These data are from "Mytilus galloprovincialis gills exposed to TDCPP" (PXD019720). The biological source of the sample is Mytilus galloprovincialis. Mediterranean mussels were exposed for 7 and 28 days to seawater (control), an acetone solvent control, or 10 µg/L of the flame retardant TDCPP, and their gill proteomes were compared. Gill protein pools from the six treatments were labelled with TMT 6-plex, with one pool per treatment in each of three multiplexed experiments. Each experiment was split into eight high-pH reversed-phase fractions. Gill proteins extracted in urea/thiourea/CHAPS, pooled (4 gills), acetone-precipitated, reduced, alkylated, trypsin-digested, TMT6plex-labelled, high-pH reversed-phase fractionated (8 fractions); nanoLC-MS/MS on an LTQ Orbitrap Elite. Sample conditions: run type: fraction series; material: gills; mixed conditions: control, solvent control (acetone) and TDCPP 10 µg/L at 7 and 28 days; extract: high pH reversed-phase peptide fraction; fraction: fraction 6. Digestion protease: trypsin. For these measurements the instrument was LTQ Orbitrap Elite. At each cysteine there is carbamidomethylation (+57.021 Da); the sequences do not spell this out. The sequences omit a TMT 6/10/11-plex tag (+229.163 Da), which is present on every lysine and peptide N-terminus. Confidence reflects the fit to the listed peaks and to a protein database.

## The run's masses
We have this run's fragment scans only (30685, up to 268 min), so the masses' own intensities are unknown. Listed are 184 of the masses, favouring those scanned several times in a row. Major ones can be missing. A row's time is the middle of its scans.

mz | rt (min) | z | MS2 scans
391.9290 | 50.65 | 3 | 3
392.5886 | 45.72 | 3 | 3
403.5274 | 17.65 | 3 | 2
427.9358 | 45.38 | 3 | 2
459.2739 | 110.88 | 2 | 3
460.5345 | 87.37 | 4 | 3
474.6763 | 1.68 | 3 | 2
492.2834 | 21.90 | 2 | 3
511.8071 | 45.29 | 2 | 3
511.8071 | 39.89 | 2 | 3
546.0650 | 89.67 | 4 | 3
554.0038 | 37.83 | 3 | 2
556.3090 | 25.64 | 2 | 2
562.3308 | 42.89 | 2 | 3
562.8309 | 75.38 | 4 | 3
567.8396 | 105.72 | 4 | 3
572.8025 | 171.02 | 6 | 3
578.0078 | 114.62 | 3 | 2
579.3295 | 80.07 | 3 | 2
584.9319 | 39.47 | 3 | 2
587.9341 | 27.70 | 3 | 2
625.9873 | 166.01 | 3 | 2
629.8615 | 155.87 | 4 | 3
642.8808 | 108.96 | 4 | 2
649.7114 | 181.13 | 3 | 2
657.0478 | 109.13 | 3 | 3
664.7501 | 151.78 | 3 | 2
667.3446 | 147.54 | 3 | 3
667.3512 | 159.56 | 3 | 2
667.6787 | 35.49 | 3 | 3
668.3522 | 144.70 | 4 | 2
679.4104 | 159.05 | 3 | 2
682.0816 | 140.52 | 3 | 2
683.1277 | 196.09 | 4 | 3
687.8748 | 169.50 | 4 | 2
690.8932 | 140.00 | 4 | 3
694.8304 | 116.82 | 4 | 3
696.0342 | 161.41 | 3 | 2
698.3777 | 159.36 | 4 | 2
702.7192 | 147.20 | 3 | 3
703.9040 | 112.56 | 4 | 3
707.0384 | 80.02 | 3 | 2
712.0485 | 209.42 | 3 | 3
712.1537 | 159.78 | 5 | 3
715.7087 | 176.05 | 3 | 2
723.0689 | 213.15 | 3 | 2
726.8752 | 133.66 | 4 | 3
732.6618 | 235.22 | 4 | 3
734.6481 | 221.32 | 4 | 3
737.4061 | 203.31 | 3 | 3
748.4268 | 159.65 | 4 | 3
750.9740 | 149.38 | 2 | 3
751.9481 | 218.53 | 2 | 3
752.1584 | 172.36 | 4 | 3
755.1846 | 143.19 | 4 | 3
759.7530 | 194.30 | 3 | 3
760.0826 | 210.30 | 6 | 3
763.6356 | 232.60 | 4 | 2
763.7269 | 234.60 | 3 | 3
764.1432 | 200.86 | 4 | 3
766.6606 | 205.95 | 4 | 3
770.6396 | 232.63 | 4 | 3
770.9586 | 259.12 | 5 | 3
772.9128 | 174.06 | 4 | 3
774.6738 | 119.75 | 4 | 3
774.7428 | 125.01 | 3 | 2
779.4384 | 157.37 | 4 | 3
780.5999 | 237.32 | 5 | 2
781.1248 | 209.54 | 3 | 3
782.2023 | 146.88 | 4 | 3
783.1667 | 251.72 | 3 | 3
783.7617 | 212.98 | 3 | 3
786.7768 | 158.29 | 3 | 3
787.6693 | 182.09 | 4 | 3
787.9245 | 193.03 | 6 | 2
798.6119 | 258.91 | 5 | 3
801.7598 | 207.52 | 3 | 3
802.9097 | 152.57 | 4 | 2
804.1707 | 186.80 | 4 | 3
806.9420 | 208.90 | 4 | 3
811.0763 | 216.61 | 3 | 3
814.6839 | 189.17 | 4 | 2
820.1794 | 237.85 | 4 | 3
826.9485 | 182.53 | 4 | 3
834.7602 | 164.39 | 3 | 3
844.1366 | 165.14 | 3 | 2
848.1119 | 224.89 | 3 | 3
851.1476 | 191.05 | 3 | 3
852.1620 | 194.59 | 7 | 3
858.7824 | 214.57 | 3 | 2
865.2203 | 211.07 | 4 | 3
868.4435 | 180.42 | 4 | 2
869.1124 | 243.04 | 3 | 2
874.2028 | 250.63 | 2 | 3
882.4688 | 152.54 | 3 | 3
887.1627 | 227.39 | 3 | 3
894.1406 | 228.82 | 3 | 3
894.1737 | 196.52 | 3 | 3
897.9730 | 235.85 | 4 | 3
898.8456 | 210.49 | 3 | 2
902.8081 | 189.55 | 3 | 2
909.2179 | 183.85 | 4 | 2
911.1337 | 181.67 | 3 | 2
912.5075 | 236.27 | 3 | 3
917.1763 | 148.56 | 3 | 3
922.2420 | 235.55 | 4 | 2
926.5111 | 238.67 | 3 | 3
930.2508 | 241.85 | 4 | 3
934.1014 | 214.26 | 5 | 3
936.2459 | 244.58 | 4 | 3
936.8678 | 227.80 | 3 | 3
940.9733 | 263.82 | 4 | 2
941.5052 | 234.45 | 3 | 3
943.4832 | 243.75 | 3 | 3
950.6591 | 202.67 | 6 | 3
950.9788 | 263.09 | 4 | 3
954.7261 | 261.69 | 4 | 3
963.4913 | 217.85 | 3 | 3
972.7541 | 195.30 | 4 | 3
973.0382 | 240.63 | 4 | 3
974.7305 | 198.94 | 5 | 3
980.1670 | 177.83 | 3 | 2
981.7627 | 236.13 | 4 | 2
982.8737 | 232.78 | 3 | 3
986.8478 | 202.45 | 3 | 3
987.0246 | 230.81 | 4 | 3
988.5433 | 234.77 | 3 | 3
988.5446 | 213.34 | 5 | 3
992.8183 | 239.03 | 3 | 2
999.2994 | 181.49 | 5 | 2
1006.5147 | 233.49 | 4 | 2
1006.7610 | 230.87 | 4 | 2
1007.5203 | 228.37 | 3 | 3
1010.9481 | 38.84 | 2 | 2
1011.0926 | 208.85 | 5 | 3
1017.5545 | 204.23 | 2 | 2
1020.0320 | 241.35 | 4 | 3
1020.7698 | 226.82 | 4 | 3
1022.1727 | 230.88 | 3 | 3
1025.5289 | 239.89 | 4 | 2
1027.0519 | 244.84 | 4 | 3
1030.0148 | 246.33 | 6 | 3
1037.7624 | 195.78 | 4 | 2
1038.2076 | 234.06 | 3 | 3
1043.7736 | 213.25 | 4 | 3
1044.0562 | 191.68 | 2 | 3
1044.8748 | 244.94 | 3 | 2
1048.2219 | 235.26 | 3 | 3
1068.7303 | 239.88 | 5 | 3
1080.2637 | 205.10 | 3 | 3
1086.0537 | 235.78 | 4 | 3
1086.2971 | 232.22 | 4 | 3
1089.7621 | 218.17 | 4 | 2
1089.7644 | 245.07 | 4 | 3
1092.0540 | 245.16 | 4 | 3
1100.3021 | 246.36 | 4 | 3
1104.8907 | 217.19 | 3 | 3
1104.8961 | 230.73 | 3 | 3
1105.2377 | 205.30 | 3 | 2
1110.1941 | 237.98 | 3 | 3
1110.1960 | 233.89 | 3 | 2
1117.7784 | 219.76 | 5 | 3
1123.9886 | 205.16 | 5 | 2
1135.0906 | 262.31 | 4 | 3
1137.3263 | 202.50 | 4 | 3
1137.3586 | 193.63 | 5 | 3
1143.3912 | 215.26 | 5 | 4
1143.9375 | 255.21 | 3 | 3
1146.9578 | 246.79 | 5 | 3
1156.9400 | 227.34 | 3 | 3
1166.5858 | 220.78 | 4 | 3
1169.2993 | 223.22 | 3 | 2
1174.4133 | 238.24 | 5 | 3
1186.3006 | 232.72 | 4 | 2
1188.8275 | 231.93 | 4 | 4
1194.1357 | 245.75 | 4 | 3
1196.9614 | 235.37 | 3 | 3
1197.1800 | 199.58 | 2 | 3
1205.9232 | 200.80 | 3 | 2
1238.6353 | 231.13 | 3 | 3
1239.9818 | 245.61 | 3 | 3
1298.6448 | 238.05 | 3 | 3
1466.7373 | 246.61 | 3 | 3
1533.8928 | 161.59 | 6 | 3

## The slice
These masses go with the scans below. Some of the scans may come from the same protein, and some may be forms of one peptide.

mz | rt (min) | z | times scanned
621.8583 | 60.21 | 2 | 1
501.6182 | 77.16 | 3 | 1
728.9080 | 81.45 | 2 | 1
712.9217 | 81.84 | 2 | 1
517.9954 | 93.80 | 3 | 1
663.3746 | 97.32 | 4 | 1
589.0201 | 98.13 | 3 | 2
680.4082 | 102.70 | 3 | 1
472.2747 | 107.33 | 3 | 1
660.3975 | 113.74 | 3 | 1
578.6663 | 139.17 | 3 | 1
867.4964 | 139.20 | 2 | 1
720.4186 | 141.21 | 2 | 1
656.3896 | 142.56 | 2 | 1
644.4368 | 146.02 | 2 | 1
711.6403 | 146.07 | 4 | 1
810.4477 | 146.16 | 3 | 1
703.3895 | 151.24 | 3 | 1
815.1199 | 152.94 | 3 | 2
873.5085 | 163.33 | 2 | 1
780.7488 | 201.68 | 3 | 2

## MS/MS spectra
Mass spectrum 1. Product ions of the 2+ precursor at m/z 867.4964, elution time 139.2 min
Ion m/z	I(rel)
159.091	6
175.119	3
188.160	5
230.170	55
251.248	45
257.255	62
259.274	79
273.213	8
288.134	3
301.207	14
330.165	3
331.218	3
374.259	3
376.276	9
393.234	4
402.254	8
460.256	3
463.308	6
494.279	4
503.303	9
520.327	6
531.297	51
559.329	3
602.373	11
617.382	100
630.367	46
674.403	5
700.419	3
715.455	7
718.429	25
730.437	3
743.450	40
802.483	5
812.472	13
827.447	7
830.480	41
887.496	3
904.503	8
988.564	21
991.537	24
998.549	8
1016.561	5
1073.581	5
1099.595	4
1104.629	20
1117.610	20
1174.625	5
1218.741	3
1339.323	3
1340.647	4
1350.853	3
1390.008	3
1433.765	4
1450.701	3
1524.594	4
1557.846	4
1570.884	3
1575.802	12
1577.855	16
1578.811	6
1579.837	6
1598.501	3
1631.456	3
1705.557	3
Ion assignments: 159.091 = imm. W; 230.170 = intact tag; 273.213 = a1; 288.134 = internal WT; 301.207 = b1; 330.165 = internal TEV; 374.259 = a2; 376.276 = y1; 402.254 = b2; 463.308 = y2; 503.303 = a3; 520.327 = y3; 531.297 = b3; 602.373 = a4; 617.382 = y4; 630.367 = b4; 700.419 = y5-H2O; 715.455 = a5; 718.429 = y5; 743.450 = b5; 802.483 = a6; 812.472 = b6-H2O; 830.480 = b6; 904.503 = y6; 988.564 = a7; 991.537 = y7; 998.549 = b7-H2O; 1016.561 = b7; 1099.595 = b8-H2O; 1104.629 = y8; 1117.610 = b8
Top hit: ATEVLSWTPGSK (near certain)
From: VWFA domain-containing protein (MGAL_10B022924, A0A8B6HIP6)

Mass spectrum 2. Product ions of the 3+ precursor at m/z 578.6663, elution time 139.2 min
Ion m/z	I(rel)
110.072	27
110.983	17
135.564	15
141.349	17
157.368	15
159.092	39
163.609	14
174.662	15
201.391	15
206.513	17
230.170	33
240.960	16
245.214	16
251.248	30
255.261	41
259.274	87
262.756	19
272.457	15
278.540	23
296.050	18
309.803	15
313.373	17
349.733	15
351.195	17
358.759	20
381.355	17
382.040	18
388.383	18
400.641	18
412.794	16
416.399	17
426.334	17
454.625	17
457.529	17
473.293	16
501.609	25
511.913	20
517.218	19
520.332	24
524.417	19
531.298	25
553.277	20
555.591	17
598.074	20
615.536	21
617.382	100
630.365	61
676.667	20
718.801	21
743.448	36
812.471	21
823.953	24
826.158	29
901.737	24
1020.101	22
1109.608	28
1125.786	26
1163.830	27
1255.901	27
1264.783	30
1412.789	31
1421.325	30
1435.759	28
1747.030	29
Same neutral mass as scan 1, in a different charge state and at about the same time. Recurring here: that scan's b3, b4, b5, y3 and y4.
Ion assignments: 159.092 = imm. W; 230.170 = intact tag; 520.332 = y3; 531.298 = b3; 617.382 = y4; 630.365 = b4; 743.448 = b5; 812.471 = b6-H2O
Top hit: ATEVLSWTPGSK (very likely)
From: VWFA domain-containing protein (MGAL_10B022924, A0A8B6HIP6)

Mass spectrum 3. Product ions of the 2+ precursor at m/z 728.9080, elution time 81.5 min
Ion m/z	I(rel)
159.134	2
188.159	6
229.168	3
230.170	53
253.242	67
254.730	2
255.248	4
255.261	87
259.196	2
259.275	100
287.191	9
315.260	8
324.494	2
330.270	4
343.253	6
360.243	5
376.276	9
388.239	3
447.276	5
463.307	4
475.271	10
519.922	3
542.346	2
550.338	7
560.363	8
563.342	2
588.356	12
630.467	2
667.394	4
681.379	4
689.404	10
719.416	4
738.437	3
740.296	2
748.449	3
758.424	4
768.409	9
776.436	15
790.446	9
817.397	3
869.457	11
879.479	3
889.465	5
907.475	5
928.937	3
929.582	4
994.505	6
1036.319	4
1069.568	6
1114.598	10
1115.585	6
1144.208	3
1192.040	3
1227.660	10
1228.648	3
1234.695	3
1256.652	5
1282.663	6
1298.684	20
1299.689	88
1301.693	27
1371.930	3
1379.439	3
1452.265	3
Ion assignments: 230.170 = intact tag; 259.196 = a1; 287.191 = b1; 360.243 = a2; 376.276 = y1; 388.239 = b2; 447.276 = a3; 463.307 = y2; 475.271 = b3; 550.338 = y3; 560.363 = a4; 588.356 = b4; 681.379 = y4; 689.404 = b5; 758.424 = b6-H2O; 768.409 = y5; 776.436 = b6; 869.457 = y6; 879.479 = a7; 889.465 = b7-H2O; 907.475 = b7; 994.505 = b8; 1069.568 = y8
Top hit: GTSITSMSSK (near certain)
From: VWFA domain-containing protein (MGAL_10B022924, A0A8B6HIP6)

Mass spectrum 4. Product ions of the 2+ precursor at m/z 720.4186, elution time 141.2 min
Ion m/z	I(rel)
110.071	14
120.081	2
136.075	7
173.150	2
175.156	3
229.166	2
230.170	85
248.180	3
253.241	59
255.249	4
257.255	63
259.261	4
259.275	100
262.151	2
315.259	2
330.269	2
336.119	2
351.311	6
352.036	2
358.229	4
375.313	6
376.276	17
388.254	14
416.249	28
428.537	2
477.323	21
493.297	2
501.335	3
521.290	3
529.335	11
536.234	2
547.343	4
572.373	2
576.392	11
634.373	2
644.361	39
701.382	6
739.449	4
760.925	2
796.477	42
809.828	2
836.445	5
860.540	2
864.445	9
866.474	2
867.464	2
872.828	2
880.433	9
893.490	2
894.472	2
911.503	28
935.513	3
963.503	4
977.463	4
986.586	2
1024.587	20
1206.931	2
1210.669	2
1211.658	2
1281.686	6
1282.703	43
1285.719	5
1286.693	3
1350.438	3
Ion assignments: 136.075 = imm. Y; 230.170 = intact tag; 336.119 = internal N[Deamidated]GY; 376.276 = y1; 388.254 = a1; 416.249 = b1; 477.323 = y2; 501.335 = a2; 529.335 = b2; 576.392 = y3; 644.361 = b3; 701.382 = b4; 739.449 = y4; 796.477 = y5; 836.445 = a5; 864.445 = b5; 893.490 = y6-H2O; 894.472 = y6-NH3; 911.503 = y6; 1024.587 = y7
Top hit: WLN[Deamidated]GYVTK (near certain)
From: VWFA domain-containing protein (MGAL_10B022924, A0A8B6HIP6)

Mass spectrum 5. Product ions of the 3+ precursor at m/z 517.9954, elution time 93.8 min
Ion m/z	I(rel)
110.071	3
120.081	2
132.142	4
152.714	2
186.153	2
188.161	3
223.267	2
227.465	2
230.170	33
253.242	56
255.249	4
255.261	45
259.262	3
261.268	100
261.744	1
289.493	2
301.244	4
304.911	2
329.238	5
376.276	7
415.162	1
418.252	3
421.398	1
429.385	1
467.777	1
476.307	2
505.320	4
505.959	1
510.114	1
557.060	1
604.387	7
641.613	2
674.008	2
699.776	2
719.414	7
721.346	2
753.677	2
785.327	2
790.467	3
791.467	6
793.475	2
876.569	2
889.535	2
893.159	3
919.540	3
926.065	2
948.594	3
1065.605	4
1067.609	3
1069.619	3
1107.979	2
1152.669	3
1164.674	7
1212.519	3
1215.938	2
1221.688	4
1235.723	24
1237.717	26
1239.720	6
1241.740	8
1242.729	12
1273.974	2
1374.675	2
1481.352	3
Ion assignments: 120.081 = imm. F; 230.170 = intact tag; 301.244 = a1; 329.238 = b1; 376.276 = y1; 476.307 = b2; 505.320 = y2; 604.387 = y3; 719.414 = y4; 948.594 = b4
Top hit: VFKDVEK (very likely)
From: Dipeptidase (MGAL_10B022806, A0A8B6DQE9)

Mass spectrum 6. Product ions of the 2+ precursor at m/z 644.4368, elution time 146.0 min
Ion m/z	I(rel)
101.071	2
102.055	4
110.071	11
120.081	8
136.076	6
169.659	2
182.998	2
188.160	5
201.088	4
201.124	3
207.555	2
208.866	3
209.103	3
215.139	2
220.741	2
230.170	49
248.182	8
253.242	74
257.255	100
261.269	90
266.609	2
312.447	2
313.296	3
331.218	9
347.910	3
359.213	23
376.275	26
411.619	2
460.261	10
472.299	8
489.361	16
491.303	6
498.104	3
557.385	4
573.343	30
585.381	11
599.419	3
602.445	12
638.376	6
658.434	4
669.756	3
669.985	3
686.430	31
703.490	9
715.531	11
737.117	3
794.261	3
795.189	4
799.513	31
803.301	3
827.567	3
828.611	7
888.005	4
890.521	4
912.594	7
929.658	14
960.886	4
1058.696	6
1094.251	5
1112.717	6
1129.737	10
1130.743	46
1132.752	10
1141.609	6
Ion assignments: 102.055 = imm. E; 230.170 = intact tag; 331.218 = a1; 359.213 = b1; 376.275 = y1; 460.261 = b2; 489.361 = y2; 573.343 = b3; 602.445 = y3; 658.434 = a4; 686.430 = b4; 715.531 = y4; 799.513 = b5; 828.611 = y5; 912.594 = b6; 929.658 = y6
Top hit: ETLILLK (toss-up); alternatively ETLLILK (toss-up)
I/L variants: identical fragment masses.
From: Sacsin (MGAL_10B032845, A0A8B6DMR4)

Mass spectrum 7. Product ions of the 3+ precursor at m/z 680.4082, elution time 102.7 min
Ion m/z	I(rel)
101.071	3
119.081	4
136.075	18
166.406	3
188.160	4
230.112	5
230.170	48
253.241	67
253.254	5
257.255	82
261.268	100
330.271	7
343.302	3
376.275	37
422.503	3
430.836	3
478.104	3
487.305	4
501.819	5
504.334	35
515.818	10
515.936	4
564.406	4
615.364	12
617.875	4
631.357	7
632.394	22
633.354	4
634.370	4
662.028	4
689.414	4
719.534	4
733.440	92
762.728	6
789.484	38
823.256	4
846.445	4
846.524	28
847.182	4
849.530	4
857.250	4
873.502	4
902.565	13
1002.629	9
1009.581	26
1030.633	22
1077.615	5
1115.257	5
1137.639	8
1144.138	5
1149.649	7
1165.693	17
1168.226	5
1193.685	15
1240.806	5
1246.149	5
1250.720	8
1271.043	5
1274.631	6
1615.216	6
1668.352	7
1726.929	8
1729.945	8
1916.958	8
Ion assignments: 101.071 = imm. Q; 136.075 = imm. Y; 230.112 = internal TQ; 230.170 = intact tag; 376.275 = y1; 487.305 = y2-NH3; 504.334 = y2; 515.818 = b5^2+; 615.364 = y3-NH3; 632.394 = y3; 733.440 = y4; 789.484 = b3; 846.524 = y5; 902.565 = b4; 1002.629 = a5; 1009.581 = y6; 1030.633 = b5; 1137.639 = y7; 1165.693 = a6; 1193.685 = b6; 1250.720 = y8
Top hit: KSDLQYITQQK (near certain)
From: Elongation factor 2 (MGAL_10B026869, A0A8B6EYD8)

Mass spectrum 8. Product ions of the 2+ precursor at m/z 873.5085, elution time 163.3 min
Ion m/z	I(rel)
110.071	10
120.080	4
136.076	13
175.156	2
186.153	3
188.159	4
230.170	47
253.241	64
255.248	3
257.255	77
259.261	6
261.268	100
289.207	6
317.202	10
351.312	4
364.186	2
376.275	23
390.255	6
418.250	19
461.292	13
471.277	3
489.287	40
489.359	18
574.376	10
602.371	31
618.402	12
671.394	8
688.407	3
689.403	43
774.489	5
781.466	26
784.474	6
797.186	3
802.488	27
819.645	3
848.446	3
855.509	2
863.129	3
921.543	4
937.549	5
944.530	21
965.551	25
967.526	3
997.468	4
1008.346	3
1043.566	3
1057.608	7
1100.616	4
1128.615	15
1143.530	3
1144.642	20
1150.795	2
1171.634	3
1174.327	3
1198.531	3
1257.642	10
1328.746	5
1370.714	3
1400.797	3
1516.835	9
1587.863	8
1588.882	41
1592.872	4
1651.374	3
Ion assignments: 136.076 = imm. Y; 230.170 = intact tag; 289.207 = a1; 317.202 = b1; 364.186 = internal SLY; 376.275 = y1; 390.255 = a2; 418.250 = b2; 461.292 = a3; 471.277 = b3-H2O; 489.287 = b3; 489.359 = y2; 574.376 = a4; 602.371 = b4; 618.402 = y3; 671.394 = b5-H2O; 689.403 = b5; 774.489 = a6; 781.466 = y4; 784.474 = b6-H2O; 802.488 = b6; 937.549 = a7; 944.530 = y5; 965.551 = b7; 1057.608 = y6; 1100.616 = a8; 1128.615 = b8; 1144.642 = y7
Top hit: STAISLYYELK (near certain)
From: Elongation factor 2 (MGAL_10B026869, A0A8B6EYD8)

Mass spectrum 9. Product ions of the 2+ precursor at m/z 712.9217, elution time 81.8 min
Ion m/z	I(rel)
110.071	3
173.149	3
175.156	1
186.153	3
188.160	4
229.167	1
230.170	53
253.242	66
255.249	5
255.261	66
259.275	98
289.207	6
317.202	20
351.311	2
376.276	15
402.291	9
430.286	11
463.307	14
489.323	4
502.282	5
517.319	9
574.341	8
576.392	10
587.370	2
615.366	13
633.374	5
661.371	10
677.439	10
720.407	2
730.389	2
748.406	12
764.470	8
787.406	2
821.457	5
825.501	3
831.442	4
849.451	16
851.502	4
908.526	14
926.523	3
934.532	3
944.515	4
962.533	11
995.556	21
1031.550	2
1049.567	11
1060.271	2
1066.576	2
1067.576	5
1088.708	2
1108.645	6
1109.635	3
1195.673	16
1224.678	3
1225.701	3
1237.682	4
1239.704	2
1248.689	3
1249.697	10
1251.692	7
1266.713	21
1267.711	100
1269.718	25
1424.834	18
Ion assignments: 230.170 = intact tag; 289.207 = a1; 317.202 = b1; 376.276 = y1; 402.291 = a2; 430.286 = b2; 463.307 = y2; 489.323 = a3; 517.319 = b3; 574.341 = b4; 576.392 = y3; 633.374 = a5; 661.371 = b5; 677.439 = y4; 720.407 = a6; 730.389 = b6-H2O; 748.406 = b6; 764.470 = y5; 821.457 = a7; 831.442 = b7-H2O; 849.451 = b7; 851.502 = y6; 908.526 = y7; 962.533 = b8; 995.556 = y8; 1031.550 = b9-H2O; 1049.567 = b9; 1108.645 = y9; 1424.834 = prec
Top hit: SLSGSSTLSK (near certain)
From: VWFA domain-containing protein (MGAL_10B022924, A0A8B6HIP6)

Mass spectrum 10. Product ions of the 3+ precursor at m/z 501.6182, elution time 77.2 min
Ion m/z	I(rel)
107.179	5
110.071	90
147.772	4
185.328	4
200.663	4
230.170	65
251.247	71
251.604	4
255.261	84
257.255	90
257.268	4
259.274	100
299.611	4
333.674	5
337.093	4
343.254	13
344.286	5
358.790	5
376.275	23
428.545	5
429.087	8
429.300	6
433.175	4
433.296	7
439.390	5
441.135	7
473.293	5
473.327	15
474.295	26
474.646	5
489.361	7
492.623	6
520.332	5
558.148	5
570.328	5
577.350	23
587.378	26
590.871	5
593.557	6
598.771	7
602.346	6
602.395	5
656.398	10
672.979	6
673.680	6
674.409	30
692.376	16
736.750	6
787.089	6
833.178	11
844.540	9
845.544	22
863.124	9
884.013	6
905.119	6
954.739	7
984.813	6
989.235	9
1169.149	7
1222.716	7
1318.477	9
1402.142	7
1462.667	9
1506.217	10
Ion assignments: 110.071 = imm. H; 230.170 = intact tag; 343.254 = b1; 376.275 = y1; 433.296 = y2; 474.295 = b2; 520.332 = y3; 577.350 = y4; 587.378 = b3; 656.398 = b4-H2O; 674.409 = b4; 692.376 = y5
Top hit: LMLSHDGSGK (near certain)
From: Phosphotransferase (MGAL_10B064361, A0A8B6EG96)

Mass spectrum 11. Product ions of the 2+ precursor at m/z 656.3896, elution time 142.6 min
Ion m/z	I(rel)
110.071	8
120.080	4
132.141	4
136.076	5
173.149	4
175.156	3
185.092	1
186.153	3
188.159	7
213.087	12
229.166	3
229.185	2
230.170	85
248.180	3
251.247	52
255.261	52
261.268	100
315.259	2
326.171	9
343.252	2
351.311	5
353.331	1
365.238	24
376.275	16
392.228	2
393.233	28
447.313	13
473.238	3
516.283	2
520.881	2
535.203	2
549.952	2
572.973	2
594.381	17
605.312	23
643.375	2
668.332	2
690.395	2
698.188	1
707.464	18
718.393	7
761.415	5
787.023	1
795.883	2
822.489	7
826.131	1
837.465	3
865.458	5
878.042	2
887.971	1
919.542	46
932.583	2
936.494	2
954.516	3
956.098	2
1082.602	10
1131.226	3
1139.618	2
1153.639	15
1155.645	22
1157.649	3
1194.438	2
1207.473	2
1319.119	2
Ion assignments: 120.080 = imm. F; 136.076 = imm. Y; 230.170 = intact tag; 326.171 = internal PDL; 365.238 = a1; 376.275 = y1; 393.233 = b1; 447.313 = y2; 473.238 = internal PDLF; 594.381 = y3; 605.312 = b3; 707.464 = y4; 718.393 = b4; 822.489 = y5; 837.465 = a5; 865.458 = b5; 919.542 = y6; 936.494 = b6
Top hit: YPDLFAK (near certain)
From: Dipeptidase (MGAL_10B022806, A0A8B6DQE9)

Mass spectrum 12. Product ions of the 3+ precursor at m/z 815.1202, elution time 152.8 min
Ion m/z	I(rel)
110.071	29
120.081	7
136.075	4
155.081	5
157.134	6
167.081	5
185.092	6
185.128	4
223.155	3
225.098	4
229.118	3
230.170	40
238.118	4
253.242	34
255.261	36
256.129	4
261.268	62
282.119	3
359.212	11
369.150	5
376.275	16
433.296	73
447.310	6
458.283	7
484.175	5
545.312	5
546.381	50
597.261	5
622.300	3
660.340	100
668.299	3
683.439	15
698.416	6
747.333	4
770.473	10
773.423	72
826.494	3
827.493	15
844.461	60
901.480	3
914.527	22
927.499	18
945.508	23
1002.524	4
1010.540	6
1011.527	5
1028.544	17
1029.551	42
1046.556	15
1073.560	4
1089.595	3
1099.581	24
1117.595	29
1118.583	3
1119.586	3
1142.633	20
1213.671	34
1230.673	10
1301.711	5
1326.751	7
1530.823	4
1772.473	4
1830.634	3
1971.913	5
Ion assignments: 110.071 = imm. H; 157.134 = internal IA-CO; 185.128 = internal IA; 225.098 = internal SH; 229.118 = internal DI; 230.170 = intact tag; 282.119 = internal GSH; 359.212 = b1; 369.150 = internal SGSH; 376.275 = y1; 433.296 = y2; 458.283 = b2; 545.312 = b3; 546.381 = y3; 660.340 = b4; 683.439 = y4; 770.473 = y5; 773.423 = b5; 827.493 = y6; 844.461 = b6; 914.527 = y7; 927.499 = b7-H2O; 945.508 = b7; 1028.544 = b8-H2O; 1029.551 = y8; 1046.556 = b8; 1089.595 = a9; 1099.581 = b9-H2O; 1117.595 = b9; 1142.633 = y9; 1213.671 = y10; 1230.673 = b10; 1301.711 = b11; 1326.751 = y11
Top hit: EVSDIATTAIALDSGSHIGK (near certain)
From: VWFA domain-containing protein (MGAL_10B022924, A0A8B6HIP6)

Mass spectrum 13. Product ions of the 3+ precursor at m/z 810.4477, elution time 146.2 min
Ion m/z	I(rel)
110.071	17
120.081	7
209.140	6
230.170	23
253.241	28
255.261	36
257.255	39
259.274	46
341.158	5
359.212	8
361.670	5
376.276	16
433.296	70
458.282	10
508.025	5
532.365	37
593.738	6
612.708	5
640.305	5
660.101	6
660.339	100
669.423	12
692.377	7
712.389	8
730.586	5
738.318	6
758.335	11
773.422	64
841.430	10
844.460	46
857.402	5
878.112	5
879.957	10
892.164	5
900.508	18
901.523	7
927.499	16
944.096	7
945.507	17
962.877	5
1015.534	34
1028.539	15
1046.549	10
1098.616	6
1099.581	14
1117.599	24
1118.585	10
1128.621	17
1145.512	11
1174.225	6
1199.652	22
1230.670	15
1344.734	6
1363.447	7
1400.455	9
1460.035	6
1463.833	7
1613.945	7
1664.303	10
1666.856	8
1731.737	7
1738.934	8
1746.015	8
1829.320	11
Ion assignments: 110.071 = imm. H; 230.170 = intact tag; 359.212 = b1; 376.276 = y1; 433.296 = y2; 458.282 = b2; 532.365 = y3; 660.339 = b4; 669.423 = y4; 773.422 = b5; 844.460 = b6; 900.508 = y7; 927.499 = b7-H2O; 945.507 = b7; 1015.534 = y8; 1028.539 = b8-H2O; 1046.549 = b8; 1099.581 = b9-H2O; 1117.599 = b9; 1128.621 = y9; 1199.652 = y10; 1230.670 = b10
Top hit: EVSDIATTAIALDSGSHVGK (near certain)
From: a variant or close relative of VWFA domain-containing protein (MGAL_10B022924, A0A8B6HIP6)

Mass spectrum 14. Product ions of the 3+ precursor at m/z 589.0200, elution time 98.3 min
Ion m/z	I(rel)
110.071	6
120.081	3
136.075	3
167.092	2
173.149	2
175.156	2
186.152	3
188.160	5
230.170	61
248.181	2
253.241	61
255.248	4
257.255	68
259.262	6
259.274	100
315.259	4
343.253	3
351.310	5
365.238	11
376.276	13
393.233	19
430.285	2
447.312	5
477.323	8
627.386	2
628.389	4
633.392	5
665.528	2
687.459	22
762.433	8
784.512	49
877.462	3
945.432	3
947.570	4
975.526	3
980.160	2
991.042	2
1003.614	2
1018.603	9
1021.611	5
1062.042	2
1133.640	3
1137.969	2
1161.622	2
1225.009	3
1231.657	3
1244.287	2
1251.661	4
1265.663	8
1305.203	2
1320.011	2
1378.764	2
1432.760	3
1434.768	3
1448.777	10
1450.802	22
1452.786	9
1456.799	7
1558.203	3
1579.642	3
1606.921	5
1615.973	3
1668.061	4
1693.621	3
Ion assignments: 230.170 = intact tag; 315.259 = a1; 343.253 = b1; 376.276 = y1; 430.285 = b2; 447.312 = y2; 633.392 = y3; 762.433 = y4; 877.462 = y5; 1003.614 = b5
Top hit: LSTKDEWAK (very likely)
From: VWFA domain-containing protein (MGAL_10B022924, A0A8B6HIP6)

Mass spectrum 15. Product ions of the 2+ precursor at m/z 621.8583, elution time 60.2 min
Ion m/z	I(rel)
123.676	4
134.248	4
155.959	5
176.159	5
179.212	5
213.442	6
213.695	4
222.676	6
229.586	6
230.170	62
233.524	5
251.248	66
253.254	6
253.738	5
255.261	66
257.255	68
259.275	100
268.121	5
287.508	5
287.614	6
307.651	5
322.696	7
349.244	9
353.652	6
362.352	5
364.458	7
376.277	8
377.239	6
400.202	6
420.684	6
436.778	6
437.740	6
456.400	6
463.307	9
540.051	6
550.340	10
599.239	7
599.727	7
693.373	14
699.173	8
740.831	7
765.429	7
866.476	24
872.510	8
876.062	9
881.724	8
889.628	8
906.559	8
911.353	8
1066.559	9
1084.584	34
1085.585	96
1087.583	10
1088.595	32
Ion assignments: 230.170 = intact tag; 349.244 = a1; 376.277 = y1; 377.239 = b1; 463.307 = y2; 550.340 = y3; 693.373 = b4; 765.429 = y5; 866.476 = y6
Top hit: FTSQSSK (very likely)
From: a variant or close relative of VWFA domain-containing protein (MGAL_10B022924, A0A8B6HIP6)

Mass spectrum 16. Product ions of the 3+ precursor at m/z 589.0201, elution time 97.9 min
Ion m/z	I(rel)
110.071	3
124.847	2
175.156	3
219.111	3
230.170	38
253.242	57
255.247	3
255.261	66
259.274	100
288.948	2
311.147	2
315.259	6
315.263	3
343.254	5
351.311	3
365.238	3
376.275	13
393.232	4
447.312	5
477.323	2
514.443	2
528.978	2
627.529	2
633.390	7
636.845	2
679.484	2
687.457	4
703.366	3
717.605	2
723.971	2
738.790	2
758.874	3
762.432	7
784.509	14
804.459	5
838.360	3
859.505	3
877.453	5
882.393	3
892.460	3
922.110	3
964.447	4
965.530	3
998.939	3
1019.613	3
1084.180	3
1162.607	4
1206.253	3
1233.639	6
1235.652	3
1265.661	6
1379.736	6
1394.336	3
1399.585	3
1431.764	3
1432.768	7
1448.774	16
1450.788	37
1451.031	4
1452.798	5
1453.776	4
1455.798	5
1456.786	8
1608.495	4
Same precursor as scan 14 and at about the same time. Recurring here: scan 14's b1, y1, y2, y3, y4 and y5.
Ion assignments: 230.170 = intact tag; 315.259 = a1; 343.254 = b1; 376.275 = y1; 447.312 = y2; 633.390 = y3; 762.432 = y4; 877.453 = y5
Top hit: LSTKDEWAK (very likely)
From: VWFA domain-containing protein (MGAL_10B022924, A0A8B6HIP6)

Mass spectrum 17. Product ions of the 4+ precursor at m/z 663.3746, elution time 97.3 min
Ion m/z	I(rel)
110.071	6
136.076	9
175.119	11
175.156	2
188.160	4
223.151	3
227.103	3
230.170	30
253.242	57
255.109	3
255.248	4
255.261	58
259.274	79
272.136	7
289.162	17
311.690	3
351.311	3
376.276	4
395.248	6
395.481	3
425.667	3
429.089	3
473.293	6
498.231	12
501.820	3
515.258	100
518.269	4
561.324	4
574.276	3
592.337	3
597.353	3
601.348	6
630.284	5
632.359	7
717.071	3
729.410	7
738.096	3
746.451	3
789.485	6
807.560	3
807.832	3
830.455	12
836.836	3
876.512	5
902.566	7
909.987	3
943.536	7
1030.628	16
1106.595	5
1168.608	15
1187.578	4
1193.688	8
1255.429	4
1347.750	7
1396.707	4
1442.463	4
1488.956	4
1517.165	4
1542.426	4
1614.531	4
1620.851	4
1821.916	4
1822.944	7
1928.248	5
Relative to scan 7, the neutral mass is about 611.27 Da heavier. Recurring here: scan 7's b3, b4, b5 and b6. Shifted by that mass: that scan's y6 to 1620.851 (y11 here).
Ion assignments: 136.076 = imm. Y; 175.119 = y1; 230.170 = intact tag; 272.136 = y2-NH3; 289.162 = y2; 395.248 = b3^2+; 498.231 = y4-NH3; 515.258 = y4; 597.353 = b6^2+; 601.348 = internal QKD; 630.284 = y5; 729.410 = internal QQKD; 789.485 = b3; 902.566 = b4; 1030.628 = b5; 1193.688 = b6; 1620.851 = y11
Top hit: KSDLQYITQQKDPENR (near certain)
From: Elongation factor 2 (MGAL_10B026869, A0A8B6EYD8)

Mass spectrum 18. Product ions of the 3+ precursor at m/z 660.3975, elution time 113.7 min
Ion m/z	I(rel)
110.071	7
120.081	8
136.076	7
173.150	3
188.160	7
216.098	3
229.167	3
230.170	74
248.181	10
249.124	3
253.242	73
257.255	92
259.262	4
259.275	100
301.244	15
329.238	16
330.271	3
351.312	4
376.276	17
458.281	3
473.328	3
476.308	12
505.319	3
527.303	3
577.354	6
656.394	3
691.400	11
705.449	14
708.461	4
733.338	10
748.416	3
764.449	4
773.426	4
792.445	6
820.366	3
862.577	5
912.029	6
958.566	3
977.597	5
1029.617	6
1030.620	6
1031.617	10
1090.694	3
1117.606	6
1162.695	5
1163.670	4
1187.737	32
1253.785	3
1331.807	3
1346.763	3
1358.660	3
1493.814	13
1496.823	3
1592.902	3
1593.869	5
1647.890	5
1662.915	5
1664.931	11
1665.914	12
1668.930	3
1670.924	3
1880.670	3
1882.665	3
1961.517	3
Ion assignments: 120.081 = imm. F; 230.170 = intact tag; 301.244 = a1; 329.238 = b1; 376.276 = y1; 476.308 = b2; 505.319 = y2; 577.354 = b3; 691.400 = b4; 764.449 = a5; 792.445 = b5; 862.577 = y3; 977.597 = y4; 1090.694 = y5; 1117.606 = b8; 1187.737 = y6
Top hit: VFTNTPLDKEK (near certain)
From: Prenylcysteine oxidase / farnesylcysteine lyase (MGAL_10B029304, A0A8B6ET55)

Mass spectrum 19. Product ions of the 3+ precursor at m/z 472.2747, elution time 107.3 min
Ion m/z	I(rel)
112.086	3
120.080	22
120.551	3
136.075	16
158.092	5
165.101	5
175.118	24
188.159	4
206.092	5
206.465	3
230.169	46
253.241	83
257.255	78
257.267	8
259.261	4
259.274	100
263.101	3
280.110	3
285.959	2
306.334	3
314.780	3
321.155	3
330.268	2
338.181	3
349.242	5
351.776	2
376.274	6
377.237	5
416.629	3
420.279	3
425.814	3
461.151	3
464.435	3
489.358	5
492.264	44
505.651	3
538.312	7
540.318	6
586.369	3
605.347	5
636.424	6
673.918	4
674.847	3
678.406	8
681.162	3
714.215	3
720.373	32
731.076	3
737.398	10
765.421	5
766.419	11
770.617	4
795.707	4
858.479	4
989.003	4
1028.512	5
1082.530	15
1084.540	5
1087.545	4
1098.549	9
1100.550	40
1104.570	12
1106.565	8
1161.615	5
Ion assignments: 112.086 = imm. R-NH3; 120.080 = imm. F; 136.075 = imm. Y; 158.092 = y1-NH3; 175.118 = y1; 230.169 = intact tag; 321.155 = y2-NH3; 338.181 = y2; 349.242 = a1; 377.237 = b1; 492.264 = b2; 605.347 = b3; 678.406 = y3-NH3; 720.373 = b4
Top hit: FDLDKYR (near certain)
From: LKD-rich protein-1 (A0A0K0YB29)

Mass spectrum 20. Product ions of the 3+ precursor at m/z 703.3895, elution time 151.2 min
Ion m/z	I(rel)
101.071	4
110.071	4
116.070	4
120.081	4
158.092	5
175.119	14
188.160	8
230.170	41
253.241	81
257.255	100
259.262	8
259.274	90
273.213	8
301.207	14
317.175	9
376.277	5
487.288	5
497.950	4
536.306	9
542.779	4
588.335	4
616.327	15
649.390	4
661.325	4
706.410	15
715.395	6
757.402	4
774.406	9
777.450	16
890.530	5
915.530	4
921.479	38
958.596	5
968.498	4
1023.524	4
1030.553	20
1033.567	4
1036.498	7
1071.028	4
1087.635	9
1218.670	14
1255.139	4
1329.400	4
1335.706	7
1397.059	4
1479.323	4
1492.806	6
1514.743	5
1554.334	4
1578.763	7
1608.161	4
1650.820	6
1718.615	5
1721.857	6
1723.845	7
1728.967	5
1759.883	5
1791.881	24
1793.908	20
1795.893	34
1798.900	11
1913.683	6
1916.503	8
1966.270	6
Ion assignments: 101.071 = imm. Q; 120.081 = imm. F; 158.092 = y1-NH3; 175.119 = y1; 230.170 = intact tag; 273.213 = a1; 301.207 = b1; 487.288 = b2; 588.335 = a3; 616.327 = b3; 661.325 = y5; 715.395 = b4; 774.406 = y6; 921.479 = y7; 1036.498 = y8
Top hit: AWEVKDFLTQQER (near certain)
From: LDLR chaperone MESD (MGAL_10B049479, A0A8B6DAX4)

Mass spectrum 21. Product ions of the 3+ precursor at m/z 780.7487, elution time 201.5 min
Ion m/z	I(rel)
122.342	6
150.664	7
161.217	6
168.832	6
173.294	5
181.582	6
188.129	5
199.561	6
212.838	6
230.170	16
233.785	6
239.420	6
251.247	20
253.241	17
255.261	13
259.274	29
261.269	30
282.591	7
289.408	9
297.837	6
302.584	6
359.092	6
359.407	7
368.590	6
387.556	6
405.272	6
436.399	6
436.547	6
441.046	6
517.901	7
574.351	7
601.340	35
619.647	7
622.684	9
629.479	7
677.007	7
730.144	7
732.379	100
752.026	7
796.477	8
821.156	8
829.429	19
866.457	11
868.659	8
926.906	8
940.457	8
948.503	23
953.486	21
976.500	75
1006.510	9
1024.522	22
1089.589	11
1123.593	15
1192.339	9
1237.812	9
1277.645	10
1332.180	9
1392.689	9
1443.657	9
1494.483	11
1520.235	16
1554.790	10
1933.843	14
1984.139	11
Ion assignments: 230.170 = intact tag; 601.340 = b3; 732.379 = b4; 829.429 = b5; 866.457 = y5; 948.503 = a6; 953.486 = y6; 976.500 = b6; 1006.510 = y7-H2O; 1024.522 = y7; 1089.589 = b7; 1123.593 = y8
Top hit: LEEMPFLQVASFNDNK (near certain)
From: Leucine-rich repeat-containing protein 23 (MGAL_10B057883, A0A8B6G4H2)

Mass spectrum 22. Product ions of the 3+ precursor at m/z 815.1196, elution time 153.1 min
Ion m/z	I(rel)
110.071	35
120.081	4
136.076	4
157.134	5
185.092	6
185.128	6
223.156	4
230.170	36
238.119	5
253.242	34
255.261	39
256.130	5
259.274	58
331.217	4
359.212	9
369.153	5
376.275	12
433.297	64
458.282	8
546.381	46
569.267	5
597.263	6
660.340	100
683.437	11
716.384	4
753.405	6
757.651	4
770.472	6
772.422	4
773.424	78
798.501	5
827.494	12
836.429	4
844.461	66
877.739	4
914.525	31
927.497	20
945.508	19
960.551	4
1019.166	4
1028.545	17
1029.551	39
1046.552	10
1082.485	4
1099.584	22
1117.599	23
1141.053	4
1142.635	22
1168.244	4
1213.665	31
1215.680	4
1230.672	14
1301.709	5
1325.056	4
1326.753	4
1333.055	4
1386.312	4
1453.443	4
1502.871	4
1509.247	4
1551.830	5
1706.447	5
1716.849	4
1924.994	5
The same precursor as scan 12 and at about the same time. Shared peaks include scan 12's y4, y5, y6, y7, y8, y9, y10 and y11.
Ion assignments: 110.071 = imm. H; 157.134 = internal IA-CO; 185.128 = internal IA; 230.170 = intact tag; 331.217 = a1; 359.212 = b1; 369.153 = internal SGSH; 376.275 = y1; 433.297 = y2; 458.282 = b2; 546.381 = y3; 660.340 = b4; 683.437 = y4; 770.472 = y5; 773.424 = b5; 827.494 = y6; 844.461 = b6; 914.525 = y7; 927.497 = b7-H2O; 945.508 = b7; 1028.545 = b8-H2O; 1029.551 = y8; 1046.552 = b8; 1099.584 = b9-H2O; 1117.599 = b9; 1142.635 = y9; 1213.665 = y10; 1230.672 = b10; 1301.709 = b11; 1326.753 = y11
Top hit: EVSDIATTAIALDSGSHIGK (near certain)
From: VWFA domain-containing protein (MGAL_10B022924, A0A8B6HIP6)

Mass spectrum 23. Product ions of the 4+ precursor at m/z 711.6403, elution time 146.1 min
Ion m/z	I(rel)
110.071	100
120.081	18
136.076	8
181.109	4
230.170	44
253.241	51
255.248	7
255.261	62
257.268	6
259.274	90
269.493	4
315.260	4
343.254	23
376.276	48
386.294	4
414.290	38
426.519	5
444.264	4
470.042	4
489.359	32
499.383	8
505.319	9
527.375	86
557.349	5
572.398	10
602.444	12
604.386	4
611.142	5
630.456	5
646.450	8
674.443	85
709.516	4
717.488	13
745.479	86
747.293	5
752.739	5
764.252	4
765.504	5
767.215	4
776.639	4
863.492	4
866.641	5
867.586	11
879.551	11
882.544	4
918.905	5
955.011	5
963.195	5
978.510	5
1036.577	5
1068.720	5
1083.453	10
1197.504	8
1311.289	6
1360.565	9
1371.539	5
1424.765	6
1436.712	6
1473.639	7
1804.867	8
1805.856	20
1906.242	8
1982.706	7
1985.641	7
Ion assignments: 110.071 = imm. H; 120.081 = imm. F; 136.076 = imm. Y; 230.170 = intact tag; 315.260 = a1; 343.254 = b1; 376.276 = y1; 386.294 = a2; 414.290 = b2; 489.359 = y2; 499.383 = a3; 527.375 = b3; 602.444 = y3; 646.450 = a4; 674.443 = b4; 717.488 = a5; 745.479 = b5; 765.504 = y4; 879.551 = y5; 882.544 = b6; 1036.577 = b8-H2O
Top hit: IAIFAHGDYCDKDNYIIK (near certain)
From: VWFA domain-containing protein (MGAL_10B022924, A0A8B6HIP6)

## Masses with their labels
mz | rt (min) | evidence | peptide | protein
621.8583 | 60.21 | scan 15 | FTSQSSK | a variant or close relative of VWFA domain-containing protein (A0A8B6HIP6)
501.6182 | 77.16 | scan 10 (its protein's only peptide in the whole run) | LMLSHDGSGK | Phosphotransferase (A0A8B6EG96) (rests on one peptide)
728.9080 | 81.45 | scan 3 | GTSITSMSSK | VWFA domain-containing protein (A0A8B6HIP6)
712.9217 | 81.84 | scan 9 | SLSGSSTLSK | VWFA domain-containing protein (A0A8B6HIP6)
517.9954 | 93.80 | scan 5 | VFKDVEK | Dipeptidase (A0A8B6DQE9)
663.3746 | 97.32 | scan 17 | KSDLQYITQQKDPENR | Elongation factor 2 (A0A8B6EYD8)
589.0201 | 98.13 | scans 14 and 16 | LSTKDEWAK | VWFA domain-containing protein (A0A8B6HIP6)
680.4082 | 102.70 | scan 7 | KSDLQYITQQK | Elongation factor 2 (A0A8B6EYD8)
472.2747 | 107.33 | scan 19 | FDLDKYR | LKD-rich protein-1 (A0A0K0YB29)
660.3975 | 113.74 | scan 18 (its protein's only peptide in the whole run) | VFTNTPLDKEK | Prenylcysteine oxidase / farnesylcysteine lyase (A0A8B6ET55) (rests on one peptide)
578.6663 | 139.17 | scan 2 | ATEVLSWTPGSK | VWFA domain-containing protein (A0A8B6HIP6)
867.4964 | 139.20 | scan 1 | ATEVLSWTPGSK | VWFA domain-containing protein (A0A8B6HIP6)
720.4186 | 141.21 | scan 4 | WLN[Deamidated]GYVTK | VWFA domain-containing protein (A0A8B6HIP6)
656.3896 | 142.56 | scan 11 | YPDLFAK | Dipeptidase (A0A8B6DQE9)
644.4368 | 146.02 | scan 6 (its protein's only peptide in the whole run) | ETLILLK (I or L uncertain) | Sacsin (A0A8B6DMR4) (rests on one peptide)
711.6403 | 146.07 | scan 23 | IAIFAHGDYCDKDNYIIK | VWFA domain-containing protein (A0A8B6HIP6)
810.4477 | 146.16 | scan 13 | EVSDIATTAIALDSGSHVGK | a variant or close relative of VWFA domain-containing protein (A0A8B6HIP6)
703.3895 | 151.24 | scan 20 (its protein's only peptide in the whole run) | AWEVKDFLTQQER | LDLR chaperone MESD (A0A8B6DAX4) (rests on one peptide)
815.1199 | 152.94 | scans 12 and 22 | EVSDIATTAIALDSGSHIGK | VWFA domain-containing protein (A0A8B6HIP6)
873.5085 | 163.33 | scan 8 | STAISLYYELK | Elongation factor 2 (A0A8B6EYD8)
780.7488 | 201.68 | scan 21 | LEEMPFLQVASFNDNK | Leucine-rich repeat-containing protein 23 (A0A8B6G4H2)

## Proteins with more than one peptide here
- Scans 1, 2, 3, 4, 9, 12, 13, 14, 15, 16, 22 and 23: 9 peptides of VWFA domain-containing protein (MGAL_10B022924, A0A8B6HIP6) or of its close relatives.
- Scans 5 and 11: 2 peptides of Dipeptidase (MGAL_10B022806, A0A8B6DQE9). These scans cover residues 388-394 and 416-422 of its 452 residues.
- Scans 7, 8 and 17: 3 peptides of Elongation factor 2 (MGAL_10B026869, A0A8B6EYD8). These scans cover residues 72-98 of its 842 residues.